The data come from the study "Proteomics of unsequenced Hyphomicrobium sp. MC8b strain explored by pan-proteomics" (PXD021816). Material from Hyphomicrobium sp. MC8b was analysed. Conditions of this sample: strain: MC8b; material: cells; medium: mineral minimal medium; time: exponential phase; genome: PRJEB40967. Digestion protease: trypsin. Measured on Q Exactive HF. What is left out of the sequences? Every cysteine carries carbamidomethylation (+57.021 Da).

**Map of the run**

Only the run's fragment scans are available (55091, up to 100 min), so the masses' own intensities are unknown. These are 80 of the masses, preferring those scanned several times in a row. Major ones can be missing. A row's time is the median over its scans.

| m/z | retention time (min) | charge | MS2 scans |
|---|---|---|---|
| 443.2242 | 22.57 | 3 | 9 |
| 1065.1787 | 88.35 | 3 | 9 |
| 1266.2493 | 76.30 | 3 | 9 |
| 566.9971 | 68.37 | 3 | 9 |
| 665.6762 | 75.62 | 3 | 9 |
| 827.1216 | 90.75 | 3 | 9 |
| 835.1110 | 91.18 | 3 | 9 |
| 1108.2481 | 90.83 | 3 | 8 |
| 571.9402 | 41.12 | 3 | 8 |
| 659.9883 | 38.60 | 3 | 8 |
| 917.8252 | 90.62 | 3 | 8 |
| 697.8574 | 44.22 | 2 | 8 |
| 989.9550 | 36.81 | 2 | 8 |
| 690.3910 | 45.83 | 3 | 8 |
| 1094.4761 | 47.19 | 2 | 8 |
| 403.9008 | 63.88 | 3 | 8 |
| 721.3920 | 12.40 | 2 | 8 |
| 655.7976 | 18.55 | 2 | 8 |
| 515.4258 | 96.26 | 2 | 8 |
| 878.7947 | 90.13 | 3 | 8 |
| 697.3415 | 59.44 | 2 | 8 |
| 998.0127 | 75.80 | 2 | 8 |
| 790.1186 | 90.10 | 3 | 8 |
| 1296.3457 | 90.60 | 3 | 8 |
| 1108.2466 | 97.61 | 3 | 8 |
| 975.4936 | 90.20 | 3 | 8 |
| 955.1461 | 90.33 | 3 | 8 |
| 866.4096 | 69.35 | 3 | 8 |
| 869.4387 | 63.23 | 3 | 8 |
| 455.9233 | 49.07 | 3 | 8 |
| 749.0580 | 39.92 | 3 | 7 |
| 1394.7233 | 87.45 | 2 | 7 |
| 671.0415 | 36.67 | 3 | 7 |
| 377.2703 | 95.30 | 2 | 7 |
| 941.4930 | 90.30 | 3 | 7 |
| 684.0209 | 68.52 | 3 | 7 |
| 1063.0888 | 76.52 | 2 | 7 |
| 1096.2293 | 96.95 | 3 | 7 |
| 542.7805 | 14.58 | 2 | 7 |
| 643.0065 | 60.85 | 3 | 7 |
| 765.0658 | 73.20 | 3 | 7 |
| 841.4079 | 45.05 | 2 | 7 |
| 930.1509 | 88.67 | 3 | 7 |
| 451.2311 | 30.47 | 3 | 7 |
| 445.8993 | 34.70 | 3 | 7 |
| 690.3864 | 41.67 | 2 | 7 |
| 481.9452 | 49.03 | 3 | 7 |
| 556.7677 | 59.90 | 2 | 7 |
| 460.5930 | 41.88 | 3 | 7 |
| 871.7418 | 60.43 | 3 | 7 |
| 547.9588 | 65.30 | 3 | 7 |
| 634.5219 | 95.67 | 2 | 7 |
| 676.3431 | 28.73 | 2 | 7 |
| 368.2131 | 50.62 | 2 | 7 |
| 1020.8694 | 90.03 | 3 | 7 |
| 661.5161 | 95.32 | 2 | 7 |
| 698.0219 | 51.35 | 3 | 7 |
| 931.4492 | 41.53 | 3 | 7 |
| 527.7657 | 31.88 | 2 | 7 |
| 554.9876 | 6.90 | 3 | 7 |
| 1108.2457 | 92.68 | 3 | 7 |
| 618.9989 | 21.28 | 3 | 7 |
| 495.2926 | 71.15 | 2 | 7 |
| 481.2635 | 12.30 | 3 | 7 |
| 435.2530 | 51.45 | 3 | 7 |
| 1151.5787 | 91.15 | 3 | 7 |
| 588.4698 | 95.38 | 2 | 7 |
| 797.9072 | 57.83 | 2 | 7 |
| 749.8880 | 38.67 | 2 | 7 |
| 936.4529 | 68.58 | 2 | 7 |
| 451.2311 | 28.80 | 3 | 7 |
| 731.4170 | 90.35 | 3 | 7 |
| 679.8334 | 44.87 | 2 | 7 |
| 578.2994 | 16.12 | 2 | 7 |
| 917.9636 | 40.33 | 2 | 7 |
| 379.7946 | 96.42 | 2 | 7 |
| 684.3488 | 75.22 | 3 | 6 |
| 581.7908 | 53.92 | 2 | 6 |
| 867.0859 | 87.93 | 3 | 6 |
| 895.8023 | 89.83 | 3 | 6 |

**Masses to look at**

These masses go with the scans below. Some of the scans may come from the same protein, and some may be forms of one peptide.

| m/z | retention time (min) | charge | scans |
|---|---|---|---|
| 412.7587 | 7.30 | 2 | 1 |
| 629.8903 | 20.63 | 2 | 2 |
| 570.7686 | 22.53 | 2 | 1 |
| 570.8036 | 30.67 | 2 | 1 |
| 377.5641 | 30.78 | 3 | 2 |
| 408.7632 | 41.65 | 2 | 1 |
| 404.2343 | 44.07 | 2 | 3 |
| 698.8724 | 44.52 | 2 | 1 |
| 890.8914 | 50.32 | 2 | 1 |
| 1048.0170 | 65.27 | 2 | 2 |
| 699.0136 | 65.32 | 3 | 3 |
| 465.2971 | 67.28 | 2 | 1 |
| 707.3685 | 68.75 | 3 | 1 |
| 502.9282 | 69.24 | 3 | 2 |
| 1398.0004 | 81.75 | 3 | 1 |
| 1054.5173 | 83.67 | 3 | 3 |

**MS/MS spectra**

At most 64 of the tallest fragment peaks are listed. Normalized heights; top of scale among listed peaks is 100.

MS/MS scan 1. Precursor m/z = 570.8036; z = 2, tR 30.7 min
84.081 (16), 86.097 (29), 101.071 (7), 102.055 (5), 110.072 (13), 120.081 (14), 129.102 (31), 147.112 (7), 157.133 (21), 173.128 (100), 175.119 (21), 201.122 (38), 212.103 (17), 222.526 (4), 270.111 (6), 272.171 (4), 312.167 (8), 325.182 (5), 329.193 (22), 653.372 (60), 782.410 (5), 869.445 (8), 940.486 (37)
Labelled peaks:
86.10  immonium L/I
102.06  immonium E
173.13  a2
175.12  y1
201.12  b2
212.10  internal-PN
312.17  y3-17
329.19  y3
653.37  y6
782.41  y7
869.45  y8
940.49  y9
Match: TVASEPNIPGR
Estimated confidence: very high
Protein: NitT/TauT family transport system substrate-binding protein (SAMN04488557_0179, A0A1I7MTV8, Hyphomicrobium facile)

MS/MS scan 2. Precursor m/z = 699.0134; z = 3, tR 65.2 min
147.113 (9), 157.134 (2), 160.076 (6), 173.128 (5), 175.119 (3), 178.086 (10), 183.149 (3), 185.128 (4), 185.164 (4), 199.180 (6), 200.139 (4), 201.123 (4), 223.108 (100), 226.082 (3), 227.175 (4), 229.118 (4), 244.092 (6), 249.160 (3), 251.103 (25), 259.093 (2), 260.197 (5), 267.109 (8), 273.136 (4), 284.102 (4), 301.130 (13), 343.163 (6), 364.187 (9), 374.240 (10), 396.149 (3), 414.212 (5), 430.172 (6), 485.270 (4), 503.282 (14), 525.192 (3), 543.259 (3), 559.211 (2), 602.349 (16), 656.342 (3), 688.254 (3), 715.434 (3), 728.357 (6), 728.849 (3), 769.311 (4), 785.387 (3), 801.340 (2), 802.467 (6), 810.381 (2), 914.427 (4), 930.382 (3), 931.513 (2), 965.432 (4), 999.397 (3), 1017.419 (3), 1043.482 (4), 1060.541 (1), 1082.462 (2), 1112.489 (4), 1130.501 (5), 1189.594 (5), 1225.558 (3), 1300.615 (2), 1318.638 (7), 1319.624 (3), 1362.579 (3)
Labelled peaks:
147.11  y1
173.13  internal-SL-28
199.18  internal-LI-28
201.12  internal-SL
223.11  a2
226.08  internal-EN-18
227.18  internal-LI
229.12  internal-VE
244.09  internal-EN
251.10  b2
259.09  internal-EE
260.20  y2
267.11  internal-HE
273.14  internal-YH-28
301.13  internal-YH
343.16  internal-VEN
364.19  b3
374.24  y3
396.15  internal-HEE
414.21  internal-IYH
430.17  internal-YHE
485.27  y4-18
503.28  y4
525.19  internal-HEEE
543.26  internal-IYHE
559.21  internal-YHEE
602.35  y5
715.43  y6
728.36  y12(2+)
802.47  y7
931.51  y8
1189.59  y10
1300.62  y11-18
1318.64  y11
1362.58  b11-18
Match: SYLIYHEEEESLVENIK
Estimated confidence: very high
Protein: Carboxynorspermidine dehydrogenase (SAMN04488557_4188, A0A1I7NWY4, Hyphomicrobium facile)

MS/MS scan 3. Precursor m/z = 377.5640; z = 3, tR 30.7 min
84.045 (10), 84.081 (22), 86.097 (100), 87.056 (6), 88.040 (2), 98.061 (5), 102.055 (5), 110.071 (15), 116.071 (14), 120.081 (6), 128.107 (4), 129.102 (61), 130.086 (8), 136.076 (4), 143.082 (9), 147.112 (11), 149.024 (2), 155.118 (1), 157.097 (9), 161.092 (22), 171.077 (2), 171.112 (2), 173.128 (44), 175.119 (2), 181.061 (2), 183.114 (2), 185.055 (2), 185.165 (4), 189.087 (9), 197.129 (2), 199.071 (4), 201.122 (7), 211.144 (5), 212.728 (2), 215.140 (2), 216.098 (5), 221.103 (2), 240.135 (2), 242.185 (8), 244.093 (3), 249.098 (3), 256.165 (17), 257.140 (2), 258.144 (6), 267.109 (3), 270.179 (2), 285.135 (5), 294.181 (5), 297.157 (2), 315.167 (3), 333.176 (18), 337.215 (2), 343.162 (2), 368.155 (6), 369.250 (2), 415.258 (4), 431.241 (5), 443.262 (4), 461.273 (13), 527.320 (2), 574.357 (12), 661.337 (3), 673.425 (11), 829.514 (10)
Labelled peaks:
84.05  immonium E-18
84.08  immonium K-17
86.10  immonium L/I
102.06  immonium E
129.10  y1-18
130.09  y1-17
147.11  y1
157.10  internal-GV
161.09  a2
171.08  b2-18
171.11  internal-IG
173.13  internal-SI-28
183.11  internal-SI-18
189.09  b2
201.12  internal-SI
242.19  internal-LK
256.17  internal-GVV
258.14  y2-18
270.18  internal-IGV
315.17  y3-18
333.18  y3
337.22  y6(2+)
369.25  internal-IGVV
415.26  y8(2+)
443.26  y4-18
461.27  y4
574.36  y5
673.43  y6
829.51  y8
Match: TSIGVVLKGEK
Estimated confidence: very high
Protein: Carboxynorspermidine dehydrogenase (SAMN04488557_4188, A0A1I7NWY4, Hyphomicrobium facile)

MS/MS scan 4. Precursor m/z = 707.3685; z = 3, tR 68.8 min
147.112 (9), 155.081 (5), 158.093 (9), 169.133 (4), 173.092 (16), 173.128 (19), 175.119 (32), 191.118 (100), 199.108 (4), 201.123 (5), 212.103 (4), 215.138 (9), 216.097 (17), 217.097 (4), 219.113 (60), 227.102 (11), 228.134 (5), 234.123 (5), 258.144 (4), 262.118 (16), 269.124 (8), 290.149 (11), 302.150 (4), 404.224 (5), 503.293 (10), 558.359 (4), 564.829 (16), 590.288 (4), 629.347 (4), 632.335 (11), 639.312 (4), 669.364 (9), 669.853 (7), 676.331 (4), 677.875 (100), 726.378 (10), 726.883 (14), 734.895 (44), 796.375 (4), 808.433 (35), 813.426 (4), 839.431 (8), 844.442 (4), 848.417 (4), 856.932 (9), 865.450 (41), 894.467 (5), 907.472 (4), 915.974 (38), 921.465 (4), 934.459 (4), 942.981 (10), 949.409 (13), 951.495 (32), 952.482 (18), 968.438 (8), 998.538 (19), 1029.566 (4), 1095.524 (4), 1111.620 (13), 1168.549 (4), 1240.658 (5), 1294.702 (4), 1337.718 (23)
Labelled peaks:
155.08  internal-AT-18
158.09  y1-17
173.09  internal-AT
173.13  internal-VT-28
175.12  y1
191.12  a2
199.11  internal-PE-28
201.12  internal-VT
212.10  internal-NP
216.10  internal-TN
219.11  b2
227.10  internal-PE
228.13  internal-IN
234.12  internal-NF-28
262.12  internal-NF
290.15  b3
404.22  y3
503.29  y4
564.83  y9(2+)
629.35  y10(2+)
632.34  y5
669.36  y11-17(2+)
677.88  y11(2+)
726.38  y12-17(2+)
726.88  y12-17(2+)+i
734.90  y12(2+)
808.43  y13(2+)
856.93  y14-17(2+)
865.45  y14(2+)
915.97  y15(2+)
942.98  y16-17(2+)
951.50  y16(2+)
998.54  y8-17
1111.62  y9-17
1240.66  y10-17
1337.72  y11-17
Match: AFATNFNPEINLREVTQR
Estimated confidence: very high
Protein: Carboxynorspermidine dehydrogenase (SAMN04488557_4188, A0A1I7NWY4, Hyphomicrobium facile)

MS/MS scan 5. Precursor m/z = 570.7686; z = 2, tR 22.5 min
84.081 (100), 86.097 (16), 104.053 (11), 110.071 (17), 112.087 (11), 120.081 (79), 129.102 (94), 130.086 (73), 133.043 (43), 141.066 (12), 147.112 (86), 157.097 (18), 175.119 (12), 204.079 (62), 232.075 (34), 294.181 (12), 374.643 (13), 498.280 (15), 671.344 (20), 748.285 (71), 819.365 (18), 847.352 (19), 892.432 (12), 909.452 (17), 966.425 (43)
Labelled peaks:
84.08  immonium K-17
104.05  immonium M
112.09  immonium R-17
120.08  immonium F
129.10  y1-18
130.09  y1-17
133.04  a1
147.11  y1
204.08  a2
232.08  b2
294.18  y2
374.64  b6(2+)
748.29  b6
847.35  b7
892.43  y7-17
909.45  y7
Match: CAMNRDVFK
Estimated confidence: high
Protein: Carboxynorspermidine dehydrogenase (SAMN04488557_4188, A0A1I7NWY4, Hyphomicrobium facile)

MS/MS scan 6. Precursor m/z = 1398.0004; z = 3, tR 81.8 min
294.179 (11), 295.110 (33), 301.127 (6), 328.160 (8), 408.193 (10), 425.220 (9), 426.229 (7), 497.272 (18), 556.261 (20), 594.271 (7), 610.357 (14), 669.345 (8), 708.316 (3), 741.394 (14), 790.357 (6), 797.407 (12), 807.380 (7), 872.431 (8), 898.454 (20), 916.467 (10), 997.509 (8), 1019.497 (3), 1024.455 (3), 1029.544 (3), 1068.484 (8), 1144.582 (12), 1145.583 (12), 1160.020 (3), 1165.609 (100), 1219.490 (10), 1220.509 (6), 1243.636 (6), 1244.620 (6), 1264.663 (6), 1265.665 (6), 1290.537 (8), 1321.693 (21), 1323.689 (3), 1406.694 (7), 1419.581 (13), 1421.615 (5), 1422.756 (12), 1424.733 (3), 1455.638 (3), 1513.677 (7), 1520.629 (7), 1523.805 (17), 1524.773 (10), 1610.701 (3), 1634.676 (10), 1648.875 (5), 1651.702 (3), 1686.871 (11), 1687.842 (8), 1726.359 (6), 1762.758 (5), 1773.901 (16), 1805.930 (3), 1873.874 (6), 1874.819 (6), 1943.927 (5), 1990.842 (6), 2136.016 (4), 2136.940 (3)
Labelled peaks:
294.18  y2
295.11  b2
301.13  internal-WN
408.19  b3
425.22  y3
497.27  internal-PAVTGA
556.26  y4
594.27  b4
669.35  y5
708.32  b5
790.36  b6-17
797.41  y7
807.38  b6
898.45  y8
997.51  y9
1024.46  b17(2+)
1160.02  b20(2+)
1165.61  y11
1219.49  b9
1264.66  y12
1265.67  y12+i
1290.54  b10
1321.69  y13
1419.58  b11
1422.76  y14
1455.64  b26-17(2+)
1513.68  b27(2+)
1520.63  b12
1523.81  y15
1634.68  b13
1686.87  y16
1762.76  b14
1773.90  y17
1874.82  b15-17
1990.84  b16
Match: YMIWNVCDHAETNKEVGAQ[Deamidated]AVSYTTGVPAVTGAIMMFK picked at isotope +1
Estimated confidence: low
Could also be: YMIWNVCDHAETNKEVGAQAVSYTTGVPAVTGAIMMFK picked at isotope +2 (low)
The extra dalton could be deamidation or an isotope peak.
Protein: Carboxynorspermidine dehydrogenase (SAMN04488557_4188, A0A1I7NWY4, Hyphomicrobium facile)

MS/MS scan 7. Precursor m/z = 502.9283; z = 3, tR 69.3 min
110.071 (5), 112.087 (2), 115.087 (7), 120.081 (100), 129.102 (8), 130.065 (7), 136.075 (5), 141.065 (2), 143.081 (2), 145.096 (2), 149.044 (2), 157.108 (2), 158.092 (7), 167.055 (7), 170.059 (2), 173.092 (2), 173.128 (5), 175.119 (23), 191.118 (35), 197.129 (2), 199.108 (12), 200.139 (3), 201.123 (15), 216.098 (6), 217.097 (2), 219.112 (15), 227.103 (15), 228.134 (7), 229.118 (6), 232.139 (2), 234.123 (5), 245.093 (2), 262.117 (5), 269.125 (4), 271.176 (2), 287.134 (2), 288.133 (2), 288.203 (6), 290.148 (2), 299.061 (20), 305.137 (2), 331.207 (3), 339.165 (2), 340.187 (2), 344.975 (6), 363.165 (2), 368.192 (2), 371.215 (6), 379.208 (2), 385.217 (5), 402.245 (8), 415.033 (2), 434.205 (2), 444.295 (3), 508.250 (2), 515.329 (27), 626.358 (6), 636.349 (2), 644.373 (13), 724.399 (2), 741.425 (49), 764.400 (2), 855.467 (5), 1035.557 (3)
Against scan 4, the neutral mass is about 613.32 Da lighter. Recurring here: that scan's b2, b3 and y1. Shifted by that mass, divided by the ion's charge: scan 4's y11(2+) to 371.22 (y6(2+) here).
Labelled peaks:
112.09  immonium R-17
120.08  immonium F
145.10  internal-AT-28
157.11  y1-18
158.09  y1-17
173.09  internal-AT
175.12  y1
191.12  a2
199.11  internal-PE-28
200.14  internal-IN-28
216.10  internal-TN
219.11  b2
227.10  internal-PE
228.13  internal-IN
234.12  internal-NF-28
262.12  internal-NF
269.13  internal-ATN-18
271.18  y2-17
287.13  internal-ATN
288.20  y2
290.15  b3
340.19  internal-PEI
363.17  internal-TNF
371.22  y6(2+)
385.22  y3-17
402.25  y3
434.21  internal-FATN
515.33  y4
626.36  y5-18
644.37  y5
724.40  y6-17
741.43  y6
855.47  y7
Match: AFATNFNPEINLR
Estimated confidence: very high
Protein: Carboxynorspermidine dehydrogenase (SAMN04488557_4188, A0A1I7NWY4, Hyphomicrobium facile)

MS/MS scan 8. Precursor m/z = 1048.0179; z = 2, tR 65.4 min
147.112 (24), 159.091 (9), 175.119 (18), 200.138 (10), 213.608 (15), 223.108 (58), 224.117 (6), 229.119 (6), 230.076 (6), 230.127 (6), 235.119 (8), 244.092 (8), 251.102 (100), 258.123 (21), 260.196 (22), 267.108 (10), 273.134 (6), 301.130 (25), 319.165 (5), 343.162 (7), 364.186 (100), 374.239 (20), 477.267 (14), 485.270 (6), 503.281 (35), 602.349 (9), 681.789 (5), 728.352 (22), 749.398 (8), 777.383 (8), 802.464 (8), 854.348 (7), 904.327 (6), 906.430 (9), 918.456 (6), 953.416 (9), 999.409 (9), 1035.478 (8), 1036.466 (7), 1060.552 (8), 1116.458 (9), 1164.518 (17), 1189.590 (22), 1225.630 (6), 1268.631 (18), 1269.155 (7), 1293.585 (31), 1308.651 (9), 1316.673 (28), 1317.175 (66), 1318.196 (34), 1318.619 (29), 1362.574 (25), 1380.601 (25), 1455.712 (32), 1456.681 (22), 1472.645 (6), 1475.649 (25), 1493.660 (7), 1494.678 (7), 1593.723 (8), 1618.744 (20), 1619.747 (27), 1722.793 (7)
Same neutral mass as scan 2, in a different charge state and at about the same time. Shared peaks include scan 2's y2, y3, y4, y5, y7, y10, y11 and y12(2+).
Labelled peaks:
147.11  y1
223.11  a2
229.12  internal-VE
244.09  internal-EN
251.10  b2
260.20  y2
267.11  internal-HE
273.13  internal-YH-28
301.13  internal-YH
343.16  internal-VEN
364.19  b3
374.24  y3
477.27  b4
485.27  y4-18
503.28  y4
602.35  y5
681.79  b11-18(2+)
728.35  y12(2+)
749.40  a6
777.38  b6
802.46  y7
906.43  b7
1035.48  b8
1060.55  y9
1164.52  b9
1189.59  y10
1318.62  y11
1362.57  b11-18
1380.60  b11
1455.71  y12
1475.65  b12-18
1493.66  b12
1618.74  y13
1619.75  y13+i
Match: SYLIYHEEEESLVENIK
Estimated confidence: very high
Protein: Carboxynorspermidine dehydrogenase (SAMN04488557_4188, A0A1I7NWY4, Hyphomicrobium facile)

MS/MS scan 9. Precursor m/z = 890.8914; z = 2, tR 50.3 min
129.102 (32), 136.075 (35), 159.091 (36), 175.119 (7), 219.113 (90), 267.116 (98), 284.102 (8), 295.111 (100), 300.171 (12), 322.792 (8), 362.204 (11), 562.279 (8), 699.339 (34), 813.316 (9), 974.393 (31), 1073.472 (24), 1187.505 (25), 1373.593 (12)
Labelled peaks:
129.10  y1-18
136.08  immonium Y
159.09  immonium W
267.12  a2
295.11  b2
300.17  internal-IW
362.20  y3
562.28  y5
699.34  y6
974.39  y8
1073.47  y9
1187.51  y10
1373.59  y11
Match: YMIWNVCDHAETNK
Estimated confidence: very high
Protein: Carboxynorspermidine dehydrogenase (SAMN04488557_4188, A0A1I7NWY4, Hyphomicrobium facile)

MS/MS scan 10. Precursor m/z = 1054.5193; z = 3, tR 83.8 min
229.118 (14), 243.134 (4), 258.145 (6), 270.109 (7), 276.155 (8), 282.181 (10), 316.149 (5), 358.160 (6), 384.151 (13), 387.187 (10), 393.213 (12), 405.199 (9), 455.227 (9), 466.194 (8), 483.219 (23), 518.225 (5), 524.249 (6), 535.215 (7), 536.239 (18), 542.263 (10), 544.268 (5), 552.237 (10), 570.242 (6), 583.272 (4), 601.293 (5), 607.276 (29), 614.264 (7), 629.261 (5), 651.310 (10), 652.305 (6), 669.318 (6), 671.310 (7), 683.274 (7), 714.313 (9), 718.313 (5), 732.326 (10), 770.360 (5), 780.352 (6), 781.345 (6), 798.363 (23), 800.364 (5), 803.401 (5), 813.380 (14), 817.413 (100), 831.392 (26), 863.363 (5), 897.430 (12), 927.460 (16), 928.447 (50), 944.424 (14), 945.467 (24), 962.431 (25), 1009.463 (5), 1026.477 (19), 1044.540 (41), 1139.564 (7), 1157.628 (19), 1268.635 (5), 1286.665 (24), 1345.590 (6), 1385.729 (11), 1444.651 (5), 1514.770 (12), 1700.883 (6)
Labelled peaks: none made
Match: unassigned

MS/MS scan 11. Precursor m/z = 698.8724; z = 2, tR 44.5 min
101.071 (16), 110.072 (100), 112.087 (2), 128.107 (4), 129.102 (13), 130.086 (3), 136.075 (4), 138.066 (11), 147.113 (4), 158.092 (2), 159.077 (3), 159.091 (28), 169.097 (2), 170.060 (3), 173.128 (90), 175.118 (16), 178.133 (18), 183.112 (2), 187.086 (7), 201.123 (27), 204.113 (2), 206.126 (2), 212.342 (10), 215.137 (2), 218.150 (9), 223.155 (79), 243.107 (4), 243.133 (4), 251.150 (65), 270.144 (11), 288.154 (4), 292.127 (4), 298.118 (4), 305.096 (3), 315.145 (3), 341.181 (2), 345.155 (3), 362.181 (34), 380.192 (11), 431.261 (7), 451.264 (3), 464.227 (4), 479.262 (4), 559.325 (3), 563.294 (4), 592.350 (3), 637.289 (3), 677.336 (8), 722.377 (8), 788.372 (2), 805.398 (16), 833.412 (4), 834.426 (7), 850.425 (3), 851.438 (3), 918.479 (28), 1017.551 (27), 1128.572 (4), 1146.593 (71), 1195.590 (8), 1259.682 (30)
Labelled peaks:
101.07  immonium Q
110.07  immonium H
112.09  immonium R-17
158.09  y1-17
175.12  y1
215.14  internal-LE-28
223.16  a2
243.11  internal-QN
243.13  internal-LE
251.15  b2
362.18  b3-18
380.19  b3
451.26  a4
464.23  y4
479.26  b4
563.29  y5
592.35  b5
677.34  y6
788.37  y7-17
805.40  y7
918.48  y8
1017.55  y9
1128.57  y10-18
1146.59  y10
1259.68  y11
Match: HLEVLQNVGMTR
Estimated confidence: very high
Protein: Carboxynorspermidine dehydrogenase (SAMN04488557_4188, A0A1I7NWY4, Hyphomicrobium facile)

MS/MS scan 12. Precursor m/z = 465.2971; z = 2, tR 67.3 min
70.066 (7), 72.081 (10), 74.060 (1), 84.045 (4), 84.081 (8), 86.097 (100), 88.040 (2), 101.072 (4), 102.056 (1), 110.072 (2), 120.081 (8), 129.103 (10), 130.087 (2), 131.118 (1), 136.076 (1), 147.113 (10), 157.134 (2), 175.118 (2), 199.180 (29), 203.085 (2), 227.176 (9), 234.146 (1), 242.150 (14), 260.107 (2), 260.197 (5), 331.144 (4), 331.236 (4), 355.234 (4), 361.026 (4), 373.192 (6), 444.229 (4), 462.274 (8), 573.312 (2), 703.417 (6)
Labelled peaks:
84.05  immonium Q-17
84.08  immonium K-17
86.10  immonium L/I
101.07  immonium Q
129.10  y1-18
130.09  y1-17
147.11  y1
199.18  a2
203.09  internal-MA
227.18  b2
242.15  internal-LQ
260.11  internal-QM
260.20  y2
331.14  internal-QMA
331.24  y3
355.23  internal-LLQ
373.19  internal-LQM
444.23  internal-LQMA
462.27  y4
573.31  y5-17
703.42  y6
Match: LLLQMALK
Estimated confidence: very high
Protein: NitT/TauT family transport system substrate-binding protein (SAMN04488557_0179, A0A1I7MTV8, Hyphomicrobium facile)

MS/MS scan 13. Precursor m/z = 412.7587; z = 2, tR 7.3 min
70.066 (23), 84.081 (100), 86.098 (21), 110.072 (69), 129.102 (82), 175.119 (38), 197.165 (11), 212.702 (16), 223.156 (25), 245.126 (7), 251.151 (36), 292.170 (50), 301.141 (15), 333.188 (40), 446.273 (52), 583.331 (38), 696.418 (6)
Labelled peaks:
84.08  immonium K-17
86.10  immonium L/I
110.07  immonium H
175.12  y1
223.16  internal-IH-28
245.13  y2-17
251.15  internal-IH
292.17  y5(2+)
333.19  y3
446.27  y4
583.33  y5
696.42  y6
Match: KIHLASR
Estimated confidence: very high
Protein: Carboxynorspermidine dehydrogenase (SAMN04488557_4188, A0A1I7NWY4, Hyphomicrobium facile)

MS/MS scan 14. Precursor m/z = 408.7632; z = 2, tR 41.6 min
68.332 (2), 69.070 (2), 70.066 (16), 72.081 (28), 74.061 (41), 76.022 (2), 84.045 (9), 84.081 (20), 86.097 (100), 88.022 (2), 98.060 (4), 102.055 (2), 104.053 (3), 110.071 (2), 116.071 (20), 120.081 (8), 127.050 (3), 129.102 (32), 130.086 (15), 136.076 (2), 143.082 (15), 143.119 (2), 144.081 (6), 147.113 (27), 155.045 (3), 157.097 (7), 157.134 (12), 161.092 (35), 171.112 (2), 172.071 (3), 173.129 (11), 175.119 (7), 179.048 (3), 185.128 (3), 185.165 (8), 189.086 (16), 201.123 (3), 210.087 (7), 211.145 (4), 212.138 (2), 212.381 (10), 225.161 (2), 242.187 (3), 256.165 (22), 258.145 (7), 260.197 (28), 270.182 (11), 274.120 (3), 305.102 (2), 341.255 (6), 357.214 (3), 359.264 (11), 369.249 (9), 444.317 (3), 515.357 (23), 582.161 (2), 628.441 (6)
Against scan 3, the neutral mass is about 314.16 Da lighter. The peaks in common include that scan's b2 and y1. Shifted by that mass: scan 3's y5 to 260.20 (y2 here), y6 to 359.26 (y3 here), y8 to 515.36 (y5 here).
Labelled peaks:
72.08  immonium V
74.06  a1
84.08  immonium K-17
86.10  immonium L/I
129.10  y1-18
130.09  y1-17
143.12  internal-IG-28
147.11  y1
157.10  internal-GV
161.09  a2
171.11  internal-IG
173.13  internal-SI-28
189.09  b2
201.12  internal-SI
242.19  y2-18
256.17  internal-GVV
258.15  internal-SIG
260.20  y2
270.18  internal-IGV
341.26  y3-18
357.21  internal-SIGV
359.26  y3
369.25  internal-IGVV
515.36  y5
628.44  y6
Match: TSIGVVLK
Estimated confidence: high
Protein: Carboxynorspermidine dehydrogenase (SAMN04488557_4188, A0A1I7NWY4, Hyphomicrobium facile)

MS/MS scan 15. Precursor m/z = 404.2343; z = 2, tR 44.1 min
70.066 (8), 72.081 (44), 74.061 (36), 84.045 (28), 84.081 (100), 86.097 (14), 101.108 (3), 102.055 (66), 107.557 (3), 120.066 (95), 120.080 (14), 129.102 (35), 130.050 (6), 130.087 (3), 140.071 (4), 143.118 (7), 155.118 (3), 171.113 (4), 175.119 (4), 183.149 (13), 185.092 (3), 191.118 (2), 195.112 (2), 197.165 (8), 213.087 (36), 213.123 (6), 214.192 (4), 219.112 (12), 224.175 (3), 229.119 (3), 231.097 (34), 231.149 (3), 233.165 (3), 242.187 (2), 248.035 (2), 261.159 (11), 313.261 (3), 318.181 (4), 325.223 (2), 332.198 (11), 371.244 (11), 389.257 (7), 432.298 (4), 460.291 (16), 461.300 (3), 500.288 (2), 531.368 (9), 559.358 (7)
Labelled peaks:
72.08  immonium V
74.06  immonium T
84.05  immonium E-18
84.08  immonium K-17
86.10  immonium L/I
101.11  a1
102.06  y1-18
120.07  y1
120.08  immonium F
143.12  internal-AV-28
171.11  internal-AV
191.12  internal-FA-28
214.19  a2
219.11  internal-FA
224.18  b2-18
229.12  internal-VE
231.10  y2-18
233.17  internal-LF-28
242.19  b2
261.16  internal-LF
318.18  internal-FAV
332.20  internal-LFA
371.24  b3-18
389.26  b3
432.30  a4
460.29  b4
531.37  a5
559.36  b5
Match: KLFAVET
Estimated confidence: very high
Protein: Carboxynorspermidine dehydrogenase (SAMN04488557_4188, A0A1I7NWY4, Hyphomicrobium facile)

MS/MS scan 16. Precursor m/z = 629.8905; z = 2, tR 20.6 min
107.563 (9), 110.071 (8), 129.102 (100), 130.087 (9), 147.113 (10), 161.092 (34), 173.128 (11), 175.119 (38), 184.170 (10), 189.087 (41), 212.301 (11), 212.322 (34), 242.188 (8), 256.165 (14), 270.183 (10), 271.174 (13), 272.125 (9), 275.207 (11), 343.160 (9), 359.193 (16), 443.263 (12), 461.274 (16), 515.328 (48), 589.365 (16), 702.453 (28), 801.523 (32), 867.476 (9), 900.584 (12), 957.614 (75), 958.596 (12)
Relative to scan 3, this peptide measures about 128.10 Da heavier. The peaks in common include scan 3's b2 and y1. Shifted by that mass: that scan's y3 to 461.27 (y4 here), y4 to 589.37 (y5 here), y5 to 702.45 (y6 here), y6 to 801.52 (y7 here), y8 to 957.61 (y9 here).
Labelled peaks:
129.10  y1-18
130.09  y1-17
147.11  y1
161.09  a2
189.09  b2
242.19  internal-LK
256.17  internal-GVV
270.18  internal-IGV
275.21  y2
359.19  b4
443.26  y4-18
461.27  y4
589.37  y5
702.45  y6
801.52  y7
900.58  y8
957.61  y9
Match: TSIGVVLKGEKK
Estimated confidence: very high
Protein: Carboxynorspermidine dehydrogenase (SAMN04488557_4188, A0A1I7NWY4, Hyphomicrobium facile)

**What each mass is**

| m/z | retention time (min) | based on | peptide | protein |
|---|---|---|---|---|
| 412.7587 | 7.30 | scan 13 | KIHLASR | Carboxynorspermidine dehydrogenase (A0A1I7NWY4) |
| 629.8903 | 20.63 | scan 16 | TSIGVVLKGEKK | Carboxynorspermidine dehydrogenase (A0A1I7NWY4) |
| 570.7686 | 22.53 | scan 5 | CAMNRDVFK | Carboxynorspermidine dehydrogenase (A0A1I7NWY4) |
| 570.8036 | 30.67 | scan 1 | TVASEPNIPGR | NitT/TauT family transport system substrate-binding protein (A0A1I7MTV8) |
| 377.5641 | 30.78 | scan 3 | TSIGVVLKGEK | Carboxynorspermidine dehydrogenase (A0A1I7NWY4) |
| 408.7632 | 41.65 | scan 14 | TSIGVVLK | Carboxynorspermidine dehydrogenase (A0A1I7NWY4) |
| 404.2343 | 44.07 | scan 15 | KLFAVET | Carboxynorspermidine dehydrogenase (A0A1I7NWY4) |
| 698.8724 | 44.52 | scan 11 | HLEVLQNVGMTR | Carboxynorspermidine dehydrogenase (A0A1I7NWY4) |
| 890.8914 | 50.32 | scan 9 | YMIWNVCDHAETNK | Carboxynorspermidine dehydrogenase (A0A1I7NWY4) |
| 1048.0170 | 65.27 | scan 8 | SYLIYHEEEESLVENIK | Carboxynorspermidine dehydrogenase (A0A1I7NWY4) |
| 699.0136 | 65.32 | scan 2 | SYLIYHEEEESLVENIK | Carboxynorspermidine dehydrogenase (A0A1I7NWY4) |
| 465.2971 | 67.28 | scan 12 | LLLQMALK | NitT/TauT family transport system substrate-binding protein (A0A1I7MTV8) |
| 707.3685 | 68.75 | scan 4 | AFATNFNPEINLREVTQR | Carboxynorspermidine dehydrogenase (A0A1I7NWY4) |
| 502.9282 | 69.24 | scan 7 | AFATNFNPEINLR | Carboxynorspermidine dehydrogenase (A0A1I7NWY4) |
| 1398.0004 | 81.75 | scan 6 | YMIWNVCDHAETNKEVGAQ[Deamidated]AVSYTTGVPAVTGAIMMFK picked at isotope +1 (uncertain) | Carboxynorspermidine dehydrogenase (A0A1I7NWY4) |
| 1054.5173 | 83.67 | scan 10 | unknown | - |

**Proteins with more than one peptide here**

- Scans 1 and 12: 2 peptides of NitT/TauT family transport system substrate-binding protein (SAMN04488557_0179, A0A1I7MTV8, Hyphomicrobium facile). These scans cover residues 137-155 of its 342 residues.
- Scans 2, 3, 4, 5, 6, 7, 8, 9, 11, 13, 14, 15 and 16: 12 peptides of Carboxynorspermidine dehydrogenase (SAMN04488557_4188, A0A1I7NWY4, Hyphomicrobium facile). These scans cover residues 50-65, 204-221, 252-268, 286-297, 332-343, 349-386 and 428-434 of its 434 residues.